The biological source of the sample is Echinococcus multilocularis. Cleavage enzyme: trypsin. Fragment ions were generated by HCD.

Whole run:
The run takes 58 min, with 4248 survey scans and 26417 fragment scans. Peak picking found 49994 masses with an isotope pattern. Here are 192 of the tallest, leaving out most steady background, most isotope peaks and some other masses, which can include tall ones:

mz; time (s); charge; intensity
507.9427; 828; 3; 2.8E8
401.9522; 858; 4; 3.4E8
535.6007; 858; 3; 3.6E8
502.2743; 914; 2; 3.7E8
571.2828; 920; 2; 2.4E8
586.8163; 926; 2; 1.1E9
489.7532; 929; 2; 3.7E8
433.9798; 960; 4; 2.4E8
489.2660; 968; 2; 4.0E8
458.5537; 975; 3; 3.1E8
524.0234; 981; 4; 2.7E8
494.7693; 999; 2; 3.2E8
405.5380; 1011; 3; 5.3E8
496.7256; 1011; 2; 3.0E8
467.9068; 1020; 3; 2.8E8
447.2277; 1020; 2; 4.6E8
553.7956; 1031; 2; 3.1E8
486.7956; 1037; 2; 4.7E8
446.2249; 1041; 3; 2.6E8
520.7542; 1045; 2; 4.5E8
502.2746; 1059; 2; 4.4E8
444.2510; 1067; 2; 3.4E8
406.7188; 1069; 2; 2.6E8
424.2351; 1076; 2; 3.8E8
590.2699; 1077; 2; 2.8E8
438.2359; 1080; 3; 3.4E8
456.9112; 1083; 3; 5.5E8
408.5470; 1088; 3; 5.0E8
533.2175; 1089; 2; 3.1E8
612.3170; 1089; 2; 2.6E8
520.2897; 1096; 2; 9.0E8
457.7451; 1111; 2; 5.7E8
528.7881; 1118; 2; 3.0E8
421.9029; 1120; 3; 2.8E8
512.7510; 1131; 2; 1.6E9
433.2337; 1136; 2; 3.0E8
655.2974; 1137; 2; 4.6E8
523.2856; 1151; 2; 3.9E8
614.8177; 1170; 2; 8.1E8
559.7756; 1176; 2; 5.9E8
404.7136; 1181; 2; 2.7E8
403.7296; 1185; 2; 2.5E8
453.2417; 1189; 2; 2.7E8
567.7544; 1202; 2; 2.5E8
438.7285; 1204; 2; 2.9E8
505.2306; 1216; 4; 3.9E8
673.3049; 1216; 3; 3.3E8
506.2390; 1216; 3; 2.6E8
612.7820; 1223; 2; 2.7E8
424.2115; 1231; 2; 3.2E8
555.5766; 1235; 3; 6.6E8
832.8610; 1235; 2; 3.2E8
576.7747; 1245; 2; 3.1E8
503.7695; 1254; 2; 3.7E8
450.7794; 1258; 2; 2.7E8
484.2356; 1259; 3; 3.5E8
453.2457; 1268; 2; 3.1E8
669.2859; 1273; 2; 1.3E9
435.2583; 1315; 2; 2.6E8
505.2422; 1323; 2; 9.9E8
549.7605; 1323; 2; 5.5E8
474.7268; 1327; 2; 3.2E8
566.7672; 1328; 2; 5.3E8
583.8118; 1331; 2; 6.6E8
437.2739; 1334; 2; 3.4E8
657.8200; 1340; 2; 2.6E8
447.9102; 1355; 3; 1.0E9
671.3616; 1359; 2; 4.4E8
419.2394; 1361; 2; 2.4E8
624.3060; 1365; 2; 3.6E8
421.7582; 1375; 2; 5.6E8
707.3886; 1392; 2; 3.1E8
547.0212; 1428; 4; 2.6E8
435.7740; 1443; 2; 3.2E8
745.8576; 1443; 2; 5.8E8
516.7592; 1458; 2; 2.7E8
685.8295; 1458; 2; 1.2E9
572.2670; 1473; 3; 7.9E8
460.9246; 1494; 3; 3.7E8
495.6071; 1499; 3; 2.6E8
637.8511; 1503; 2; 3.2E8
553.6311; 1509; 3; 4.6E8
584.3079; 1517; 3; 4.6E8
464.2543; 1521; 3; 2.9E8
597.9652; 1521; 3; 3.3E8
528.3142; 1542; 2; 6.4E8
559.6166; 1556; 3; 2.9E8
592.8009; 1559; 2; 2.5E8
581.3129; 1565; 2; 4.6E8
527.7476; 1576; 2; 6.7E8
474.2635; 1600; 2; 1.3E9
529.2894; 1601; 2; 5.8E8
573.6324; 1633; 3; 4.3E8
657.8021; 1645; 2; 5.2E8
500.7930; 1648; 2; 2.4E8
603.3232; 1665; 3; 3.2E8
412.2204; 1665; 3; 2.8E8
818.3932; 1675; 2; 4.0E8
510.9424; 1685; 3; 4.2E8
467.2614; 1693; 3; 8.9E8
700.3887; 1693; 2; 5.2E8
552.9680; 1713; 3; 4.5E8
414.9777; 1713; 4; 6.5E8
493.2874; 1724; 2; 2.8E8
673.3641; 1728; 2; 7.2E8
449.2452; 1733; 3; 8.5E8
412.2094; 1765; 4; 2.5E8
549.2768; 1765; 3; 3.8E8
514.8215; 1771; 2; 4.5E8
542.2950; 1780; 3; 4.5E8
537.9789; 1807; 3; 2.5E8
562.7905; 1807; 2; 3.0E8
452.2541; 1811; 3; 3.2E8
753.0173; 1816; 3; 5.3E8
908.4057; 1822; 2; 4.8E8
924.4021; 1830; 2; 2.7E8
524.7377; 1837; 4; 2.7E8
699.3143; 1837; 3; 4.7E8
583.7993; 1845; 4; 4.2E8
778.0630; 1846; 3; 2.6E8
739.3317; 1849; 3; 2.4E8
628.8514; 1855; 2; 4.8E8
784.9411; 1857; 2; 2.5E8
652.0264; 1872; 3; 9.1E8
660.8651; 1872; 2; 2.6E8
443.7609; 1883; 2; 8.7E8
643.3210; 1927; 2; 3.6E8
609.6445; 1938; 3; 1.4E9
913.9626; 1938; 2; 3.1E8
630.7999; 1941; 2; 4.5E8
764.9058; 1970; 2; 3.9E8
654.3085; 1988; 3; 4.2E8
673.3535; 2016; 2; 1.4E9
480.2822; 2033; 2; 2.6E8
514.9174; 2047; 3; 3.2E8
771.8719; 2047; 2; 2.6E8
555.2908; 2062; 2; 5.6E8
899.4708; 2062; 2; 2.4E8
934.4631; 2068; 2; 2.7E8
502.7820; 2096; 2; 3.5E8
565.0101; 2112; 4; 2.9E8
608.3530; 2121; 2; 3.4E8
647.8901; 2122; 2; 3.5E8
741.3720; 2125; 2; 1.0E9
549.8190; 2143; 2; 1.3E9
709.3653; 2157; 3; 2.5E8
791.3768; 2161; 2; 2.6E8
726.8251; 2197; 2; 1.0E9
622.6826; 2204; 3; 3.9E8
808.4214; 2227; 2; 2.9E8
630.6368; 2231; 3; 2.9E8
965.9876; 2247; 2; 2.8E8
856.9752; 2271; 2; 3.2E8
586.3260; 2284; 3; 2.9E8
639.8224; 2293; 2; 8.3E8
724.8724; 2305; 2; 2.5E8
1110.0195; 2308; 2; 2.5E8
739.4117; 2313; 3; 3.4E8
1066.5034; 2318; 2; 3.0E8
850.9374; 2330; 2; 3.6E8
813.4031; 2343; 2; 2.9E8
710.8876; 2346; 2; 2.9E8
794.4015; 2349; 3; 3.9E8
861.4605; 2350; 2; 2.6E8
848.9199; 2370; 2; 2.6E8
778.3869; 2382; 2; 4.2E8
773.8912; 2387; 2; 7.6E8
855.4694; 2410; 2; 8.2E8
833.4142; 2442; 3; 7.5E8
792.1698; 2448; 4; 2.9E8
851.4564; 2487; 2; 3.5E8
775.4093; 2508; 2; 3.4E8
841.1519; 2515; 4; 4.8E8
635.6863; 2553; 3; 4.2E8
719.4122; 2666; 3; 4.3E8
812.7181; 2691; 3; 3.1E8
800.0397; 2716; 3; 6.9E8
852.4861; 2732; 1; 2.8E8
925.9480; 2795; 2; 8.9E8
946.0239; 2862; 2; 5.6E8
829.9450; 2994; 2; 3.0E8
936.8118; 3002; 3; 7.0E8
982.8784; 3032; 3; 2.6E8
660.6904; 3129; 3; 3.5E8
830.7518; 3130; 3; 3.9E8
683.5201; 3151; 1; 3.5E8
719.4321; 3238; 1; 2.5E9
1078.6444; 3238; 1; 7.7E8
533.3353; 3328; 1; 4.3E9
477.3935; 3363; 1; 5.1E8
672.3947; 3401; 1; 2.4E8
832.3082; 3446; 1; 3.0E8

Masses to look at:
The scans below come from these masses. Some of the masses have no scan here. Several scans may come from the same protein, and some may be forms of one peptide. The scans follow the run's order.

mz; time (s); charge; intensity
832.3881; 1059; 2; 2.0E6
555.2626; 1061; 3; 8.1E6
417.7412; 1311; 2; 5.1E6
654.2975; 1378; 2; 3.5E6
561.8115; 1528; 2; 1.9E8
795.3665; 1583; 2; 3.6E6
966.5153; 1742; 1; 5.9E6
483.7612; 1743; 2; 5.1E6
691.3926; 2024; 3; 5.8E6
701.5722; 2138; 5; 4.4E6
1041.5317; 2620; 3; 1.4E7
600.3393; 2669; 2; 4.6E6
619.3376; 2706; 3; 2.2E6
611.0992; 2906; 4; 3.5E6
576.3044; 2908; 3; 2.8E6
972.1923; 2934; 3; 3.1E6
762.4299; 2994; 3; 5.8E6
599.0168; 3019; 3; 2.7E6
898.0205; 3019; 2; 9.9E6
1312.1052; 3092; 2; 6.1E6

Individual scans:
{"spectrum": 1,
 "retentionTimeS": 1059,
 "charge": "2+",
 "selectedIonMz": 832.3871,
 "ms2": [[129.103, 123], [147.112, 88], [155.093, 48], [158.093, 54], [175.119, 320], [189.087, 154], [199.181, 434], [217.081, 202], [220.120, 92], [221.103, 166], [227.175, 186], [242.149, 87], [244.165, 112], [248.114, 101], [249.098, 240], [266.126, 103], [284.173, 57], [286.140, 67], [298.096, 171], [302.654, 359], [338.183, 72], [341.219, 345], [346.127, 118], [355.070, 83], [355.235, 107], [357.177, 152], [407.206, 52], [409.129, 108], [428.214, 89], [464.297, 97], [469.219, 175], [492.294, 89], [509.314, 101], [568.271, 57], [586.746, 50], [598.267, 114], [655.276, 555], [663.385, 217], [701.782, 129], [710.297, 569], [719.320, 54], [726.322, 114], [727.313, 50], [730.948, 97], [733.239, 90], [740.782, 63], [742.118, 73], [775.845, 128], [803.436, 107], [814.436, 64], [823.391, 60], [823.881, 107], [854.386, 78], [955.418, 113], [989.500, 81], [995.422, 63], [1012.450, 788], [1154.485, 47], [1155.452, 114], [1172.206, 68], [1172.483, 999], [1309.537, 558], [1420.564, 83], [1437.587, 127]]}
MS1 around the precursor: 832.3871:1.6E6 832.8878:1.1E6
ID: IIQHC(+57.02)GTQQEMYR, probability 99%
Protein: dynamin GTPase (EmuJ_000236900, A0A087W1E3)
Fragment matches: y1 = 175.119, y2 = 338.183, y3 = 469.219, y4 = 598.267, y5 = 726.322, y6 = 854.386, y7 = 955.418, y8 = 1012.450, y9 = 1172.483, y9++ = 586.746, y10 = 1309.537, y10++ = 655.276, y11 = 1437.587, y12++ = 775.845, b2 = 227.175, b3 = 355.235, b4 = 492.294, y1-NH3 = 158.093, y8-NH3 = 995.422, y9-H2O = 1154.485, y9-NH3 = 1155.452, y11-NH3 = 1420.564, y11-H2O++ = 710.297, a2 = 199.181, a4 = 464.297, p-H2O++ = 823.391, p-NH3++ = 823.881, internal IQ = 242.149, internal QH = 266.126, internal HC(+57.02) = 298.096

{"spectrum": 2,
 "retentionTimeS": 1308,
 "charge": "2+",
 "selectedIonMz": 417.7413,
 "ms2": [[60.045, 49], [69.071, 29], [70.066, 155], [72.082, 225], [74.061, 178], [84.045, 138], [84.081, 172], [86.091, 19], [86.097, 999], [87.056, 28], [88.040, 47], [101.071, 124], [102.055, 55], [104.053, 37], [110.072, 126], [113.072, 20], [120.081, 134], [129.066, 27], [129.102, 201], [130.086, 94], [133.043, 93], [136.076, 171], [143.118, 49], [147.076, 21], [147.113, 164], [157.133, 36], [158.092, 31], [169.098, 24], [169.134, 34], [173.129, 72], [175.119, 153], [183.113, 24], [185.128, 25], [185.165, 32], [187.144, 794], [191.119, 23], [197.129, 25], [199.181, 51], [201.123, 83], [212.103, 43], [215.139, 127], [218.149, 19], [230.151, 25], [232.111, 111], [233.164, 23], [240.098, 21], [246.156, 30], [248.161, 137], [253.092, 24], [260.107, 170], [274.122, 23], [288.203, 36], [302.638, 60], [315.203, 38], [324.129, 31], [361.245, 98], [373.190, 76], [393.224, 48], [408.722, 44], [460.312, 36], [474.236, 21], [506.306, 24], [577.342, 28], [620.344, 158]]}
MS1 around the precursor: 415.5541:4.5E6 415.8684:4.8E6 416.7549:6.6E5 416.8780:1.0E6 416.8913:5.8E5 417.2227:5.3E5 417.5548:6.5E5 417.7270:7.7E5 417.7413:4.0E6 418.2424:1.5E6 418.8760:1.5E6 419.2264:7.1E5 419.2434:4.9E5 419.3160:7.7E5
ID: TLC(+57.02)VLTK, probability 99%
Protein: dynamin GTPase (EmuJ_000236900, A0A087W1E3)
Fragment matches: y1 = 147.113, y2 = 248.161, y3 = 361.245, y4 = 460.312, y5 = 620.344, b2 = 215.139, b4 = 474.236, y1-H2O = 129.102, y1-NH3 = 130.086, y2-H2O = 230.151, b2-H2O = 197.129, a1 = 74.061, a2 = 187.144, internal C(+57.02)V-CO = 232.111, internal C(+57.02)V = 260.107, internal LC(+57.02) = 274.122, internal LC(+57.02)V = 373.190, V immonium = 72.082, K-NH3 immonium = 84.081, L/I immonium = 86.097, C(cam) immonium = 133.043

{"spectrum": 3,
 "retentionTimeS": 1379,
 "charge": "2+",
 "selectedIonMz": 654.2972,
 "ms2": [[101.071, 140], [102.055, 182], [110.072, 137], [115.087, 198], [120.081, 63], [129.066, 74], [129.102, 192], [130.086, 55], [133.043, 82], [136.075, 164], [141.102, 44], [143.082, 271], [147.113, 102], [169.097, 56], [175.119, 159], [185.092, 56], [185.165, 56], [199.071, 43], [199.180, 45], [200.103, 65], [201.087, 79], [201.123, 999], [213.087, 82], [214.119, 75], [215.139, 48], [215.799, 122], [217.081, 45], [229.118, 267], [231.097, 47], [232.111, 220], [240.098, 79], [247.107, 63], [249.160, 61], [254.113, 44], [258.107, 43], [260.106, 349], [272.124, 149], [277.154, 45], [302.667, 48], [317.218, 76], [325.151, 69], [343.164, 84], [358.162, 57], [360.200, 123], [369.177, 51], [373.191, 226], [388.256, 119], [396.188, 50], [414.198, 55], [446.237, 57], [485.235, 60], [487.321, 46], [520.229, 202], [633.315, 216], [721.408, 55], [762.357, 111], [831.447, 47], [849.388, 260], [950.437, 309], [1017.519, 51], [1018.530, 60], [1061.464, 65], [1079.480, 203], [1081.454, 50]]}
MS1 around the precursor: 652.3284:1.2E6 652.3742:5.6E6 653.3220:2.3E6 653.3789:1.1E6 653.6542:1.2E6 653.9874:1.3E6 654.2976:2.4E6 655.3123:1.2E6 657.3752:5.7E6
ID: DIETSELC(+57.02)GGAR, probability 99%
Protein: dynamin GTPase (EmuJ_000236900, A0A087W1E3)
Fragment matches: y1 = 175.119, y4 = 360.200, y5 = 520.229, y6 = 633.315, y7 = 762.357, y8 = 849.388, y9 = 950.437, y10 = 1079.480, b2 = 229.118, b3 = 358.162, y10-H2O = 1061.464, a2 = 201.123, E immonium = 102.055, C(cam) immonium = 133.043

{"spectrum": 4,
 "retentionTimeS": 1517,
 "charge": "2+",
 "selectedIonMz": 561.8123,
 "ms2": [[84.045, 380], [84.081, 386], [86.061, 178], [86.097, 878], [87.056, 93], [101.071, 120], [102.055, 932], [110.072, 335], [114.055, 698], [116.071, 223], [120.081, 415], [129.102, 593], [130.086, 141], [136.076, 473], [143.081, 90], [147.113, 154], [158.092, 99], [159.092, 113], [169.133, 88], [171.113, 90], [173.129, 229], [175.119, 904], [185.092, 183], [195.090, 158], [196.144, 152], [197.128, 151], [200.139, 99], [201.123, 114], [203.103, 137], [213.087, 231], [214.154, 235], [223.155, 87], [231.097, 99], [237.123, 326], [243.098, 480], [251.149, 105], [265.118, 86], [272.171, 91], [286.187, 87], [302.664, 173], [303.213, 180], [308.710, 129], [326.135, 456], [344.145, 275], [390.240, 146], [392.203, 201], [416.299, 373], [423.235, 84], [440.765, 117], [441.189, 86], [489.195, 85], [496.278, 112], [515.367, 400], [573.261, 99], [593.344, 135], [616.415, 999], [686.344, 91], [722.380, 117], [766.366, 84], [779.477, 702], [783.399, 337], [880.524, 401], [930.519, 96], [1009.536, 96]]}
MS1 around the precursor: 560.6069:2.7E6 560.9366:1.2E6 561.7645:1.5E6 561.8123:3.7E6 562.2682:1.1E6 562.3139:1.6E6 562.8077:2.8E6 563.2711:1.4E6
ID: (+42.01)-AETYTVLKR, probability 99%
Protein: phosphoglucomutase (alpha-D-glucose-1,6-bisphosphate-dependent) (EmuJ_000943900, A0A068YB15)
Fragment matches: y1 = 175.119, y2 = 303.213, y3 = 416.299, y4 = 515.367, y5 = 616.415, y5++ = 308.710, y6 = 779.477, y6++ = 390.240, y7 = 880.524, y7++ = 440.765, b1 = 114.055, b2 = 243.098, b3 = 344.145, y1-NH3 = 158.092, y2-NH3 = 286.187, y8-H2O++ = 496.278, b3-H2O = 326.135, b4-H2O = 489.195, a1 = 86.061, internal TV-CO = 173.129, internal TV = 201.123, internal ET-CO = 203.103, internal ET-H2O = 213.087, internal ET = 231.097, internal TY-CO = 237.123, internal TY = 265.118, E-H2O immonium = 84.045, K-NH3 immonium = 84.081, L/I immonium = 86.097, E immonium = 102.055, Y immonium = 136.076

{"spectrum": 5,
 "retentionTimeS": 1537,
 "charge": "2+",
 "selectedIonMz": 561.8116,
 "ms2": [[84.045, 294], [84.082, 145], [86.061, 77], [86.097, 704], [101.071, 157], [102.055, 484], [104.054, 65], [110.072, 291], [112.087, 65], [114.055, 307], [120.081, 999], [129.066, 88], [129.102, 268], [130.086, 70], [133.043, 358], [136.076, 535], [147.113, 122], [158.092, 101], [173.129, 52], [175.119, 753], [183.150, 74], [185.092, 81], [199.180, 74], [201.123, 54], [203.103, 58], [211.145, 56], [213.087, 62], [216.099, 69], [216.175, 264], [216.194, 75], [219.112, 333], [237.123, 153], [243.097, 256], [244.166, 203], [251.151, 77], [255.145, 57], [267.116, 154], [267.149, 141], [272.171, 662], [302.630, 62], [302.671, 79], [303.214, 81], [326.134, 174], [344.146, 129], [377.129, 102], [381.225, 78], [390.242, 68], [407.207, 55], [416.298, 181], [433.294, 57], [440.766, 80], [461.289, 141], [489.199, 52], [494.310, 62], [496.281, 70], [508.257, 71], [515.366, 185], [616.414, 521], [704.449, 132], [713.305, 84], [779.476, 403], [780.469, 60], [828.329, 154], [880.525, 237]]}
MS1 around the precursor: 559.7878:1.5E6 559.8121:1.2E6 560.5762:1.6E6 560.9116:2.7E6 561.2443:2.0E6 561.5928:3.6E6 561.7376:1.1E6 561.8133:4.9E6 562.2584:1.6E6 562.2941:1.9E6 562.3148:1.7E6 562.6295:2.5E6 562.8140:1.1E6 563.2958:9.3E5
The same precursor as scan 4 and at about the same time. The peaks in common include scan 4's y2, y3, y4, y5, y6, y6++, y7 and y7++.
ID: (+42.01)-AETYTVLKR, probability 99%
Protein: phosphoglucomutase (alpha-D-glucose-1,6-bisphosphate-dependent) (EmuJ_000943900, A0A068YB15)
Fragment matches: y1 = 175.119, y2 = 303.214, y3 = 416.298, y4 = 515.366, y5 = 616.414, y6 = 779.476, y6++ = 390.242, y7 = 880.525, y7++ = 440.766, b1 = 114.055, b2 = 243.097, b3 = 344.146, y1-NH3 = 158.092, y8-H2O++ = 496.281, b3-H2O = 326.134, b4-H2O = 489.199, a1 = 86.061, internal TV-CO = 173.129, internal TV = 201.123, E-H2O immonium = 84.045, K-NH3 immonium = 84.082, L/I immonium = 86.097, E immonium = 102.055, R-NH3 immonium = 112.087, Y immonium = 136.076

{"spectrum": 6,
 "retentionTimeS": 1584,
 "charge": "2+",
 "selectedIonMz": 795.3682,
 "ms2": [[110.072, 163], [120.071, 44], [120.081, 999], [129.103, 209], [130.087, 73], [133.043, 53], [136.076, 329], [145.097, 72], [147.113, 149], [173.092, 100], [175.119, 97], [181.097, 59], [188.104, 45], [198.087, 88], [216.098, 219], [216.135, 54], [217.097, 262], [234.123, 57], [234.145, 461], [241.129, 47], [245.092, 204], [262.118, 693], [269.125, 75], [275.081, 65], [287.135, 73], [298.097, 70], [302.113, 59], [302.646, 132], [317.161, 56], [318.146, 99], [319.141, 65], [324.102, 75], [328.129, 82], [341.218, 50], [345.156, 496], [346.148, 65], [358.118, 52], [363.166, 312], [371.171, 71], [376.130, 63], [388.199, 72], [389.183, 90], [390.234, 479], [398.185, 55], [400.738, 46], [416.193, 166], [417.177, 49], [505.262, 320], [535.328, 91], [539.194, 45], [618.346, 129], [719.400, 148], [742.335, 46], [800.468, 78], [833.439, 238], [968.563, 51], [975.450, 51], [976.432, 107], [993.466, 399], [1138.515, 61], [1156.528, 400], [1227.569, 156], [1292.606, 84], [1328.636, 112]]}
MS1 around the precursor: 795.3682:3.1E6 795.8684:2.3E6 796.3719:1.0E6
ID: FNTAYC(+57.02)NTIDGVSK, probability 99%
Protein: dynamin GTPase (EmuJ_000236900, A0A087W1E3)
Fragment matches: y1 = 147.113, y2 = 234.145, y4 = 390.234, y5 = 505.262, y6 = 618.346, y7 = 719.400, y8 = 833.439, y9 = 993.466, y10 = 1156.528, y11 = 1227.569, b2 = 262.118, b3 = 363.166, y1-H2O = 129.103, y1-NH3 = 130.087, y2-H2O = 216.135, y9-H2O = 975.450, y9-NH3 = 976.432, y10-H2O = 1138.515, b2-NH3 = 245.092, b3-H2O = 345.156, b4-H2O = 416.193, b4-NH3 = 417.177, a2 = 234.123, internal TA-CO = 145.097, internal TA = 173.092, internal NT-CO = 188.104, internal NT-H2O = 198.087, internal NT = 216.098, internal NTA-H2O = 269.125, internal C(+57.02)N = 275.081, internal NTA = 287.135, internal YC(+57.02) = 324.102, internal C(+57.02)NT-H2O = 358.118, internal C(+57.02)NT = 376.130, internal YC(+57.02)NT = 539.194, F immonium = 120.081, C(cam) immonium = 133.043, Y immonium = 136.076

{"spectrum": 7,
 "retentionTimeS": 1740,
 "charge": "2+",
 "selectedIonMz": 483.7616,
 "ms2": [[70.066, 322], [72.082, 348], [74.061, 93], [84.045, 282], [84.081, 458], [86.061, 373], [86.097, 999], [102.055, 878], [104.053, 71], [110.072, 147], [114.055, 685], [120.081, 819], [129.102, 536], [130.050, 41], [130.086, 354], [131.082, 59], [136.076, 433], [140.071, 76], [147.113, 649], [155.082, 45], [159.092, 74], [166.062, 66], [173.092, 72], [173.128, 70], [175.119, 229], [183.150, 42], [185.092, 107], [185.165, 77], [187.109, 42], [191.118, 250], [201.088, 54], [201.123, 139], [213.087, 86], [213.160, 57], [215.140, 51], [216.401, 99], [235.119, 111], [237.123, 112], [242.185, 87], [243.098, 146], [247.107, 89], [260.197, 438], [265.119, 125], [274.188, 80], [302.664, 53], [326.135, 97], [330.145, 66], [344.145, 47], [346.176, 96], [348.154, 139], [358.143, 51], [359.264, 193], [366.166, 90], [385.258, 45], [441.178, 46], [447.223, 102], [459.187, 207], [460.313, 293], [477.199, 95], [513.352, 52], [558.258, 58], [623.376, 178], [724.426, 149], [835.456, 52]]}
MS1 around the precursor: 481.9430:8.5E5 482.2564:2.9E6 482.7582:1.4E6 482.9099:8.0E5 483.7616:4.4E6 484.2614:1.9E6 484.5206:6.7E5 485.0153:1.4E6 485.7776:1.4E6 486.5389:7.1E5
Compared with scan 5, this peptide measures about 156.10 Da lighter. Recurring here: scan 5's b1, b2 and b3. Shifted by that mass: that scan's y2 to 147.113 (y1 here), y3 to 260.197 (y2 here), y4 to 359.264 (y3 here), y5 to 460.313 (y4 here), y6 to 623.376 (y5 here).
ID: (+42.01)-AETYTVLK, probability 99%
Protein: phosphoglucomutase (alpha-D-glucose-1,6-bisphosphate-dependent) (EmuJ_000943900, A0A068YB15)
Fragment matches: y1 = 147.113, y2 = 260.197, y3 = 359.264, y4 = 460.313, y5 = 623.376, y6 = 724.426, b1 = 114.055, b2 = 243.098, b3 = 344.145, y1-H2O = 129.102, y1-NH3 = 130.086, y2-H2O = 242.185, y7-H2O = 835.456, b3-H2O = 326.135, a1 = 86.061, internal TV-CO = 173.128, internal VL-CO = 185.165, internal TV = 201.123, internal VL = 213.160, internal TY-CO = 237.123, internal TY-H2O = 247.107, internal TY = 265.119, internal TYT-H2O = 348.154, internal TYT = 366.166, V immonium = 72.082, T immonium = 74.061, E-H2O immonium = 84.045, K-NH3 immonium = 84.081, L/I immonium = 86.097, E immonium = 102.055, Y immonium = 136.076

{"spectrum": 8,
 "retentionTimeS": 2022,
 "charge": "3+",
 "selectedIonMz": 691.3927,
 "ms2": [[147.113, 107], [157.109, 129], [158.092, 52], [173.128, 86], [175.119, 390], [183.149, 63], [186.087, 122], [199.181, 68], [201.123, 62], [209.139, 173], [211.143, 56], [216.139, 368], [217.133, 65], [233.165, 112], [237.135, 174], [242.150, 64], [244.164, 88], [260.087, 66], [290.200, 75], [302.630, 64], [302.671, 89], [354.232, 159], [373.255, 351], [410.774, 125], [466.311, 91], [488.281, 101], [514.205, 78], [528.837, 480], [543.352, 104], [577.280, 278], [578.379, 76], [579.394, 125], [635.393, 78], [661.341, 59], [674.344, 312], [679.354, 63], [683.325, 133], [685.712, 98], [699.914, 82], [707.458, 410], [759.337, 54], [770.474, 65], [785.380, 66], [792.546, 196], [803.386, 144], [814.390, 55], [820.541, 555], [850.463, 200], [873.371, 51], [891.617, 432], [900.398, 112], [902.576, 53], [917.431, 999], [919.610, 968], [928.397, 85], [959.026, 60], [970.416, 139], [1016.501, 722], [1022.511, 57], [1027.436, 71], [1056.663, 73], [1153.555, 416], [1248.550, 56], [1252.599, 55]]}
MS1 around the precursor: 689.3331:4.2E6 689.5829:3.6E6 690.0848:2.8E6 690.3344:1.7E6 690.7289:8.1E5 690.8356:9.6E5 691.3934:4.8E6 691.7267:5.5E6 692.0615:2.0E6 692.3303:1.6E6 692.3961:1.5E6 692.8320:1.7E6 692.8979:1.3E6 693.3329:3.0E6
ID: RPLVLQLVHVNEGEDVVR, probability 99%
Protein: dynamin GTPase (EmuJ_000236900, A0A087W1E3)
Fragment matches: y1 = 175.119, y3 = 373.255, y4 = 488.281, y6 = 674.344, y7 = 803.386, y8 = 917.431, y9 = 1016.501, y10 = 1153.555, y10++ = 577.280, b4 = 466.311, b5 = 579.394, b5++ = 290.200, b6 = 707.458, b6++ = 354.232, b7 = 820.541, b7++ = 410.774, b8 = 919.610, b9 = 1056.663, b9++ = 528.837, b10++ = 578.379, b11++ = 635.393, b12++ = 699.914, b15++ = 850.463, y1-H2O = 157.109, y1-NH3 = 158.092, y7-H2O = 785.380, y8-NH3 = 900.398, b2-NH3 = 237.135, b8-NH3 = 902.576, a7 = 792.546, a8 = 891.617, p-NH3+++ = 685.712, internal PL-CO = 183.149, internal PL = 211.143, internal LQ = 242.150

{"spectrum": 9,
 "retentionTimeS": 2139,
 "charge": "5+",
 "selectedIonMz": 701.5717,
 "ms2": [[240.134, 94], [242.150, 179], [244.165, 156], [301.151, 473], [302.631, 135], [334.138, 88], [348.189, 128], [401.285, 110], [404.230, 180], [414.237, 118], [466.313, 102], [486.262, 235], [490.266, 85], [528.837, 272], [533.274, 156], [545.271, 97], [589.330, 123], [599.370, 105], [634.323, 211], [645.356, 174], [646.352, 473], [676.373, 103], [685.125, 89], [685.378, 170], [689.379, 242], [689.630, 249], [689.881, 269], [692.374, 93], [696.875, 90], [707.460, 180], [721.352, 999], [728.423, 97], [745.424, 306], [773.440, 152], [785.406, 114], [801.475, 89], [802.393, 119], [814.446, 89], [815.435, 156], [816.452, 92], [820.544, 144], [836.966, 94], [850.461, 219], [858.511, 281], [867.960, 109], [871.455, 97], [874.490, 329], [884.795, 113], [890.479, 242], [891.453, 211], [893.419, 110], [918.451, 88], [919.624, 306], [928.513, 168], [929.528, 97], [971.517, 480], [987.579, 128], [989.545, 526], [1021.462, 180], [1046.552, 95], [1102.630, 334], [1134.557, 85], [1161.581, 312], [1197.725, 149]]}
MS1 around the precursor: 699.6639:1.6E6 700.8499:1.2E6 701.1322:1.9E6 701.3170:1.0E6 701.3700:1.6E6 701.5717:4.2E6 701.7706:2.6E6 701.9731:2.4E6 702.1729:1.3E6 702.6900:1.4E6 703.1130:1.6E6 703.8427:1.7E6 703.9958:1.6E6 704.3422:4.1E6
ID: RPLVLQLVHVNEGEDVVRKEEGDGISTEWAK isolated at M+1, probability 90%
Protein: dynamin GTPase (EmuJ_000236900, A0A087W1E3)
Fragment matches: y3 = 404.230, y4 = 533.274, y5 = 634.323, y6 = 721.352, y8 = 891.453, b4 = 466.313, b6 = 707.460, b7 = 820.544, b8 = 919.624, b9++ = 528.837, b13++ = 728.423, b15++ = 850.461, b18+++ = 685.378, b23+++ = 871.455, b24+++ = 890.479

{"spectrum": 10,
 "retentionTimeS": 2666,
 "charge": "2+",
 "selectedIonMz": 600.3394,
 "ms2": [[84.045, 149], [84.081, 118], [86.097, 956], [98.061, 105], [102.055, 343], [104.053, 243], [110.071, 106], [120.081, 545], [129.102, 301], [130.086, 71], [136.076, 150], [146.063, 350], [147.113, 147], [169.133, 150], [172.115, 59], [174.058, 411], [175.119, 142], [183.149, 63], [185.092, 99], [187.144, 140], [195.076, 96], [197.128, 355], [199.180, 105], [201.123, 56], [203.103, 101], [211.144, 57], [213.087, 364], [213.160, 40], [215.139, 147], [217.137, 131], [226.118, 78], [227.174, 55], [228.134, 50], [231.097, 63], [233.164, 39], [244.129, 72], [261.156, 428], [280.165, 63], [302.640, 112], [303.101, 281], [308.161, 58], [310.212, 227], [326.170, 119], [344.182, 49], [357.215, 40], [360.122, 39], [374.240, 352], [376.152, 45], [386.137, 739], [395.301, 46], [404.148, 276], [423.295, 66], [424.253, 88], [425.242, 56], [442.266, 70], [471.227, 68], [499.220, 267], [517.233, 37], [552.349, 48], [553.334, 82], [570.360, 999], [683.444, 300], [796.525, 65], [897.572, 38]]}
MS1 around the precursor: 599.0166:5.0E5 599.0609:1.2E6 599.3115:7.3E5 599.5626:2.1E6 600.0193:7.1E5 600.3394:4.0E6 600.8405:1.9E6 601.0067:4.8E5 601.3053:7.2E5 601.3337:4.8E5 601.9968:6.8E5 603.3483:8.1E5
ID: (+42.01)-METLIPVINK, probability 99%
Protein: dynamin GTPase (EmuJ_000236900, A0A087W1E3)
Fragment matches: y1 = 147.113, y2 = 261.156, y3 = 374.240, y5 = 570.360, y6 = 683.444, y7 = 796.525, y8 = 897.572, b1 = 174.058, b2 = 303.101, b3 = 404.148, b4 = 517.233, y1-H2O = 129.102, y1-NH3 = 130.086, y2-NH3 = 244.129, y3-NH3 = 357.215, y5-NH3 = 553.334, b3-H2O = 386.137, b4-H2O = 499.220, a1 = 146.063, a3 = 376.152, internal PV-CO = 169.133, internal IP-CO = 183.149, internal TL-CO = 187.144, internal PV = 197.128, internal LI-CO = 199.180, internal ET-CO = 203.103, internal IP = 211.144, internal ET-H2O = 213.087, internal VI = 213.160, internal TL = 215.139, internal LI = 227.174, internal IN = 228.134, internal ET = 231.097, internal IPV = 310.212, internal ETL-H2O = 326.170, internal ETL = 344.182, internal LIPV = 423.295, internal PVIN = 424.253, E-H2O immonium = 84.045, K-NH3 immonium = 84.081, L/I immonium = 86.097, E immonium = 102.055, M immonium = 104.053

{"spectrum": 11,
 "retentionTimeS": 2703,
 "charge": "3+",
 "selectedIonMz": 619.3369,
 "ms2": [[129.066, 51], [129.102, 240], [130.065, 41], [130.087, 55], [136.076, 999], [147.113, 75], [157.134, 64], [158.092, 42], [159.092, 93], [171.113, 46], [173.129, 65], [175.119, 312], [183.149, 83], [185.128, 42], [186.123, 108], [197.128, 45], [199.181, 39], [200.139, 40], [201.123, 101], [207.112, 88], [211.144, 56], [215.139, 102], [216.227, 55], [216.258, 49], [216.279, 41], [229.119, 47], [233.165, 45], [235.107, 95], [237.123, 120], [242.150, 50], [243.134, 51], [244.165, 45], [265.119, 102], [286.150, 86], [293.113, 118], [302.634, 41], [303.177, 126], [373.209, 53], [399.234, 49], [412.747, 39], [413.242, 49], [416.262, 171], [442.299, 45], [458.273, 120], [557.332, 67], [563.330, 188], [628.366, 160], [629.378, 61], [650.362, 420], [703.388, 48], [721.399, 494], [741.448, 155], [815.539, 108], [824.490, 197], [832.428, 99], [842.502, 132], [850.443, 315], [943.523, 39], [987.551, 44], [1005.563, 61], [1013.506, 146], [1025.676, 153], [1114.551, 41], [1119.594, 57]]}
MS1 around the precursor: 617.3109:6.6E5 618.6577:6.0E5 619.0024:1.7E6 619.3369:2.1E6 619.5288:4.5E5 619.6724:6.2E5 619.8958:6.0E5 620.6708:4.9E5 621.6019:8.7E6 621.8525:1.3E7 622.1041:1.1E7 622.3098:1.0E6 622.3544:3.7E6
ID: KSIIDALTYEASFLQR isolated at M+1, probability 99%
Protein: dynamin GTPase (EmuJ_000236900, A0A087W1E3)
Fragment matches: y1 = 175.119, y2 = 303.177, y3 = 416.262, y4 = 563.330, y5 = 650.362, y6 = 721.399, y7 = 850.443, y8 = 1013.506, y9 = 1114.551, b4 = 442.299, b5 = 557.332, b6 = 628.366, b7 = 741.448, b8 = 842.502, b9 = 1005.563, y1-NH3 = 158.092, y2-NH3 = 286.150, y3-NH3 = 399.234, y6-H2O = 703.388, y7-H2O = 832.428, b8-H2O = 824.490, b8-H2O++ = 412.747, b8-NH3++ = 413.242, b9-H2O = 987.551, internal AL-CO = 157.134, internal SI-CO = 173.129, internal AL = 185.128, internal LT-H2O = 197.128, internal SI = 201.123, internal SF-CO = 207.112, internal LT = 215.139, internal ID = 229.119, internal SF = 235.107, internal TY-CO = 237.123, internal LQ = 242.150, internal TY = 265.119, internal YE = 293.113, Y immonium = 136.076

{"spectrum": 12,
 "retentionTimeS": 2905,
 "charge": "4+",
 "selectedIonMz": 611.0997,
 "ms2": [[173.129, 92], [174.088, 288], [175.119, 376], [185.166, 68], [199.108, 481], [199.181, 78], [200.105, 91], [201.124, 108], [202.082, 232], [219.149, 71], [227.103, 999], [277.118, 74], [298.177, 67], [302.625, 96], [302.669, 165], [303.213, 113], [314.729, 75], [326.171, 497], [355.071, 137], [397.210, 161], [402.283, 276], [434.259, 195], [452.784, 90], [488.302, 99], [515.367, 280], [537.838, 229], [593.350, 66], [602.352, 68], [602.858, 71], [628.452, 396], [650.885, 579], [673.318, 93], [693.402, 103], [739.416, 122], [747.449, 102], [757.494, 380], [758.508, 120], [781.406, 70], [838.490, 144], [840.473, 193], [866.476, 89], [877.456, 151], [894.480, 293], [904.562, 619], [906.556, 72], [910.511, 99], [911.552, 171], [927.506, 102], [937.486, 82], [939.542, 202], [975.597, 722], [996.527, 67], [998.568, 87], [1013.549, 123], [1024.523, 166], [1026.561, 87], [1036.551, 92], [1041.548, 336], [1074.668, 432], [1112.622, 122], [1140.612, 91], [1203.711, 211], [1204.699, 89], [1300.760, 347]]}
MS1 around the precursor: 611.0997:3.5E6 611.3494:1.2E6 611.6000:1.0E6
ID: NSTGPRPALFVPEVAFELLVKR isolated at M+1, probability 99%
Protein: dynamin GTPase (EmuJ_000236900, A0A087W1E3)
Fragment matches: y1 = 175.119, y2 = 303.213, y3 = 402.283, y4 = 515.367, y5 = 628.452, y5++ = 314.729, y6 = 757.494, y7 = 904.562, y7++ = 452.784, y8 = 975.597, y8++ = 488.302, y9 = 1074.668, y9++ = 537.838, y10 = 1203.711, y11 = 1300.760, y11++ = 650.885, y11+++ = 434.259, b2 = 202.082, b9 = 894.480, b10 = 1041.548, b11 = 1140.612, y10-H2O++ = 593.350, b9-NH3 = 877.456, b10-NH3 = 1024.523, a2 = 174.088, a10 = 1013.549, a11 = 1112.622, internal PE-CO = 199.108, internal PE = 227.103, internal FE = 277.118, internal VPE = 326.171, internal PEVA = 397.210, internal PEVAFE = 673.318

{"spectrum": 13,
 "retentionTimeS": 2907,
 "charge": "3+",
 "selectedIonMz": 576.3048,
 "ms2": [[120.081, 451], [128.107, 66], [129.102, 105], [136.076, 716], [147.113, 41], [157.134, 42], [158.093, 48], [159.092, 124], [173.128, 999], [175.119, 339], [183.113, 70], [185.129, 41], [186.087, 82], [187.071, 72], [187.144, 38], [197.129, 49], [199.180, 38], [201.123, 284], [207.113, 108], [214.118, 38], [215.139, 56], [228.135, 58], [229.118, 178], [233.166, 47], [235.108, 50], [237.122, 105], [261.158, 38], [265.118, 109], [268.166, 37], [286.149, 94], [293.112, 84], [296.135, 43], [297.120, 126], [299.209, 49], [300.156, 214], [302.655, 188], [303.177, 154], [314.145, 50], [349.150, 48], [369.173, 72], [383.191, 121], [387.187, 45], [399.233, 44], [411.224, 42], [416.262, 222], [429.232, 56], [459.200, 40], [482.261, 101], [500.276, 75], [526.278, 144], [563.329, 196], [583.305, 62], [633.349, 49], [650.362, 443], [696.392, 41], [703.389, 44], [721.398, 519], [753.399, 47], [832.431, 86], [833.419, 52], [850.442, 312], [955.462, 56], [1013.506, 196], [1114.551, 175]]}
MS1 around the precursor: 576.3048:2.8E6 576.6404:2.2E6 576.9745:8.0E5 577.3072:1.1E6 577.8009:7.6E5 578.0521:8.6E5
ID: SIIDALTYEASFLQR, probability 99%
Protein: dynamin GTPase (EmuJ_000236900, A0A087W1E3)
Fragment matches: y1 = 175.119, y2 = 303.177, y3 = 416.262, y4 = 563.329, y5 = 650.362, y6 = 721.398, y7 = 850.442, y8 = 1013.506, y9 = 1114.551, b2 = 201.123, b4 = 429.232, b5 = 500.276, y1-NH3 = 158.093, y2-NH3 = 286.149, y3-NH3 = 399.233, y6-H2O = 703.389, y7-H2O = 832.431, y7-NH3 = 833.419, b2-H2O = 183.113, b4-H2O = 411.224, b5-H2O = 482.261, b7-H2O = 696.392, a2 = 173.128, internal AL-CO = 157.134, internal AL = 185.129, internal DA = 187.071, internal LT-CO = 187.144, internal LT-H2O = 197.129, internal SF-CO = 207.113, internal LT = 215.139, internal ID = 229.118, internal FL-CO = 233.166, internal SF = 235.108, internal TY-CO = 237.122, internal FL = 261.158, internal TY = 265.118, internal YE = 293.112, internal IDA = 300.156, F immonium = 120.081, Y immonium = 136.076

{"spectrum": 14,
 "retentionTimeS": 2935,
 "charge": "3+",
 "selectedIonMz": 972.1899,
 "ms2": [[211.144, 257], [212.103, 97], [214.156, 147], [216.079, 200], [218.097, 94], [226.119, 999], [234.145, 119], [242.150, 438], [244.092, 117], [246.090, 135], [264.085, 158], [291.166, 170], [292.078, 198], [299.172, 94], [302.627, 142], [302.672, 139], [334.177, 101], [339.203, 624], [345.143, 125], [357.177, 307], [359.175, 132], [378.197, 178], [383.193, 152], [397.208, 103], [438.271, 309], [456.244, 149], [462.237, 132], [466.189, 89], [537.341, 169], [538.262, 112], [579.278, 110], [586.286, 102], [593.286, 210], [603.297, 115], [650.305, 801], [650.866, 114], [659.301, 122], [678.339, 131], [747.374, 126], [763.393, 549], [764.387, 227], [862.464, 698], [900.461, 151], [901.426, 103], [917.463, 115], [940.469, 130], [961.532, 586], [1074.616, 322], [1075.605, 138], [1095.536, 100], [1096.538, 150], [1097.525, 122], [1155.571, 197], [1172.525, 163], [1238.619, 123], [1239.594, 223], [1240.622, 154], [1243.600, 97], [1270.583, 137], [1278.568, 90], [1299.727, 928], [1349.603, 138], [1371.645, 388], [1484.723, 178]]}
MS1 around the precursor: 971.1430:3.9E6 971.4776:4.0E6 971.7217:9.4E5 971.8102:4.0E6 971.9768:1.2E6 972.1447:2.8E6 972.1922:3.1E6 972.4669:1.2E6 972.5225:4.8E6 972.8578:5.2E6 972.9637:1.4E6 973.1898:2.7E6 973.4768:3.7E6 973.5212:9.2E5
ID: LQDVFNTVGSEALQLPQIVVIGSQSSGK, probability 90%
Protein: dynamin GTPase (EmuJ_000236900, A0A087W1E3)
Fragment matches: y3 = 291.166, y4 = 378.197, y6 = 593.286, y7 = 650.305, y8 = 763.393, y9 = 862.464, y10 = 961.532, y11 = 1074.616, y13 = 1299.727, b2 = 242.150, b3 = 357.177, b4 = 456.244, b8 = 917.463, b5-NH3 = 586.286, b12-H2O = 1243.600, b14-H2O = 1484.723, a2 = 214.156, internal LP = 211.144, internal PQ = 226.119, internal QD = 244.092, internal QLP = 339.203, internal PQIV = 438.271, internal VFNT = 462.237, internal PQIVV = 537.341

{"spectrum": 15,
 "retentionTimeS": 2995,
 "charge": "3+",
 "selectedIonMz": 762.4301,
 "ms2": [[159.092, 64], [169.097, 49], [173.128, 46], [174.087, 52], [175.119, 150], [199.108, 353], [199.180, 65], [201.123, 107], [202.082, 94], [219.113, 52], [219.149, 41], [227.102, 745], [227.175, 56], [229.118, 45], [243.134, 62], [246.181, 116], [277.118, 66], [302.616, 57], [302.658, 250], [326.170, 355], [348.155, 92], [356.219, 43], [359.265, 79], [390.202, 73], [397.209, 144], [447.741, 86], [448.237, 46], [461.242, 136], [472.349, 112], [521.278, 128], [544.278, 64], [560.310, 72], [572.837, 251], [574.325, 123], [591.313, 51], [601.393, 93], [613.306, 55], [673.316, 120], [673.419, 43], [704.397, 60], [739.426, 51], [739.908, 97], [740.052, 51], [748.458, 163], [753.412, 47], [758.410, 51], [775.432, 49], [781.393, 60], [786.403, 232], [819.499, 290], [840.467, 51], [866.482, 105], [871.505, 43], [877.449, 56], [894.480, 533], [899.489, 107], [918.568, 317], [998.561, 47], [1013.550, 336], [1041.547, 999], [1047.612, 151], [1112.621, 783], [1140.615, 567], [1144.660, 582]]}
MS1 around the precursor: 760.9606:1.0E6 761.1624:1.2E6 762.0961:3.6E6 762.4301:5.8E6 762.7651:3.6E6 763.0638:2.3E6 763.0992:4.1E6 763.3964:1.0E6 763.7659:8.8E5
ID: NSTGPRPALFVPEVAFELLVK isolated at M+1, probability 99%
Protein: dynamin GTPase (EmuJ_000236900, A0A087W1E3)
Fragment matches: y2 = 246.181, y3 = 359.265, y4 = 472.349, y5 = 601.393, y6 = 748.458, y7 = 819.499, y8 = 918.568, y9 = 1047.612, y10 = 1144.660, y10++ = 572.837, b2 = 202.082, b6 = 613.306, b8 = 781.393, b9 = 894.480, b9++ = 447.741, b10 = 1041.547, b10++ = 521.278, b11 = 1140.615, b9-NH3 = 877.449, a2 = 174.087, a9 = 866.482, a10 = 1013.550, a11 = 1112.621, internal PA = 169.097, internal PE-CO = 199.108, internal LL-CO = 199.180, internal EV-CO = 201.123, internal AF = 219.113, internal PE = 227.102, internal LL = 227.175, internal EV = 229.118, internal EL = 243.134, internal FE = 277.118, internal VPE = 326.170, internal AFE = 348.155, internal ELL = 356.219, internal FEL = 390.202, internal PEVA = 397.209, internal AFEL = 461.242, internal PEVAF = 544.278, internal PEVAFE = 673.316

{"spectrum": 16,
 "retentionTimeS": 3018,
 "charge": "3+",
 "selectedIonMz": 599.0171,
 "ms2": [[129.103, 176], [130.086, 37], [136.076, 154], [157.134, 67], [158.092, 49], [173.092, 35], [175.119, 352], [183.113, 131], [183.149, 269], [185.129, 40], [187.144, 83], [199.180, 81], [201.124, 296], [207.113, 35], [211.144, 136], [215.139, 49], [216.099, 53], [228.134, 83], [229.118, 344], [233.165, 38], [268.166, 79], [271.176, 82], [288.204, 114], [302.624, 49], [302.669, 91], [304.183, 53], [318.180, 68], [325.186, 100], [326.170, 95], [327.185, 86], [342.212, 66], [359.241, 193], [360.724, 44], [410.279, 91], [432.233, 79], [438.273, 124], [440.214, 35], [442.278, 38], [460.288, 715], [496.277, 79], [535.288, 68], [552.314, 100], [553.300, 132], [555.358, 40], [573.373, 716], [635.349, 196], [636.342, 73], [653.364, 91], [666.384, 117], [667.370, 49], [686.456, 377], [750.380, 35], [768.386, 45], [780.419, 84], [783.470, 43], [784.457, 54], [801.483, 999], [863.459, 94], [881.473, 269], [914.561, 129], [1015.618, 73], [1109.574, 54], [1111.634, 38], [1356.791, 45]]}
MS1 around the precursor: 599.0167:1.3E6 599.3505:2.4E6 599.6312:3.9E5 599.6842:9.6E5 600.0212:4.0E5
ID: IDPLGGLNTLDILTAIR, probability 99%
Protein: dynamin GTPase (EmuJ_000236900, A0A087W1E3)
Fragment matches: y1 = 175.119, y2 = 288.204, y3 = 359.241, y4 = 460.288, y5 = 573.373, y6 = 686.456, y7 = 801.483, y8 = 914.561, y9 = 1015.618, y13 = 1356.791, b2 = 229.118, b3 = 326.170, b5 = 496.277, b6 = 553.300, b7 = 666.384, b8 = 780.419, b9 = 881.473, b11 = 1109.574, y1-NH3 = 158.092, y2-NH3 = 271.176, y3-NH3 = 342.212, y4-H2O = 442.278, y5-H2O = 555.358, y7-H2O = 783.470, y7-NH3 = 784.457, b6-H2O = 535.288, b9-H2O = 863.459, a2 = 201.124, internal AI-CO = 157.134, internal TA = 173.092, internal PL-CO = 183.149, internal AI = 185.129, internal TL-CO = 187.144, internal PL = 211.144, internal TL = 215.139, internal NT = 216.099, internal LN = 228.134, internal PLG = 268.166, internal PLGG = 325.186, internal PLGGL = 438.273, internal PLGGLN = 552.314

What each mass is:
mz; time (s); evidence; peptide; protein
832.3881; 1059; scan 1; IIQHC(+57.02)GTQQEMYR; dynamin GTPase (A0A087W1E3)
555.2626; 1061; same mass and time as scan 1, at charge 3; IIQHC(+57.02)GTQQEMYR; dynamin GTPase (A0A087W1E3)
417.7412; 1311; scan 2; TLC(+57.02)VLTK; dynamin GTPase (A0A087W1E3)
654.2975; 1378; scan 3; DIETSELC(+57.02)GGAR; dynamin GTPase (A0A087W1E3)
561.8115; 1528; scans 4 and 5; (+42.01)-AETYTVLKR; phosphoglucomutase (alpha-D-glucose-1,6-bisphosphate-dependent) (A0A068YB15)
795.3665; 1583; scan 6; FNTAYC(+57.02)NTIDGVSK; dynamin GTPase (A0A087W1E3)
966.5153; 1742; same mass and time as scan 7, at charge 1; (+42.01)-AETYTVLK; phosphoglucomutase (alpha-D-glucose-1,6-bisphosphate-dependent) (A0A068YB15)
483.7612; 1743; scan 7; (+42.01)-AETYTVLK; phosphoglucomutase (alpha-D-glucose-1,6-bisphosphate-dependent) (A0A068YB15)
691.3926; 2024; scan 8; RPLVLQLVHVNEGEDVVR; dynamin GTPase (A0A087W1E3)
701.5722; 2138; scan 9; RPLVLQLVHVNEGEDVVRKEEGDGISTEWAK isolated at M+1; dynamin GTPase (A0A087W1E3)
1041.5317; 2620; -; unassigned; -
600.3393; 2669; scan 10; (+42.01)-METLIPVINK; dynamin GTPase (A0A087W1E3)
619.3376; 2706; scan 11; KSIIDALTYEASFLQR isolated at M+1; dynamin GTPase (A0A087W1E3)
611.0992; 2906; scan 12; NSTGPRPALFVPEVAFELLVKR isolated at M+1; dynamin GTPase (A0A087W1E3)
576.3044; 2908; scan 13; SIIDALTYEASFLQR; dynamin GTPase (A0A087W1E3)
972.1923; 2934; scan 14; LQDVFNTVGSEALQLPQIVVIGSQSSGK; dynamin GTPase (A0A087W1E3)
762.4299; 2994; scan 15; NSTGPRPALFVPEVAFELLVK isolated at M+1; dynamin GTPase (A0A087W1E3)
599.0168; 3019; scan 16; IDPLGGLNTLDILTAIR; dynamin GTPase (A0A087W1E3)
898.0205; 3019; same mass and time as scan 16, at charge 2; IDPLGGLNTLDILTAIR; dynamin GTPase (A0A087W1E3)
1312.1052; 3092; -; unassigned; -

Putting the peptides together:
- Scans 1, 2, 3, 6, 8, 9, 10, 11, 12, 13, 14, 15 and 16: 13 peptides of dynamin GTPase (EmuJ_000236900, A0A087W1E3). These scans cover residues 1-38, 61-91, 209-215, 255-270, 339-364, 380-418 and 441-453 of its 708 residues.
- Scans 4, 5 and 7: 2 peptides of phosphoglucomutase (alpha-D-glucose-1,6-bisphosphate-dependent) (EmuJ_000943900, A0A068YB15). These scans cover residues 2-10 of its 577 residues.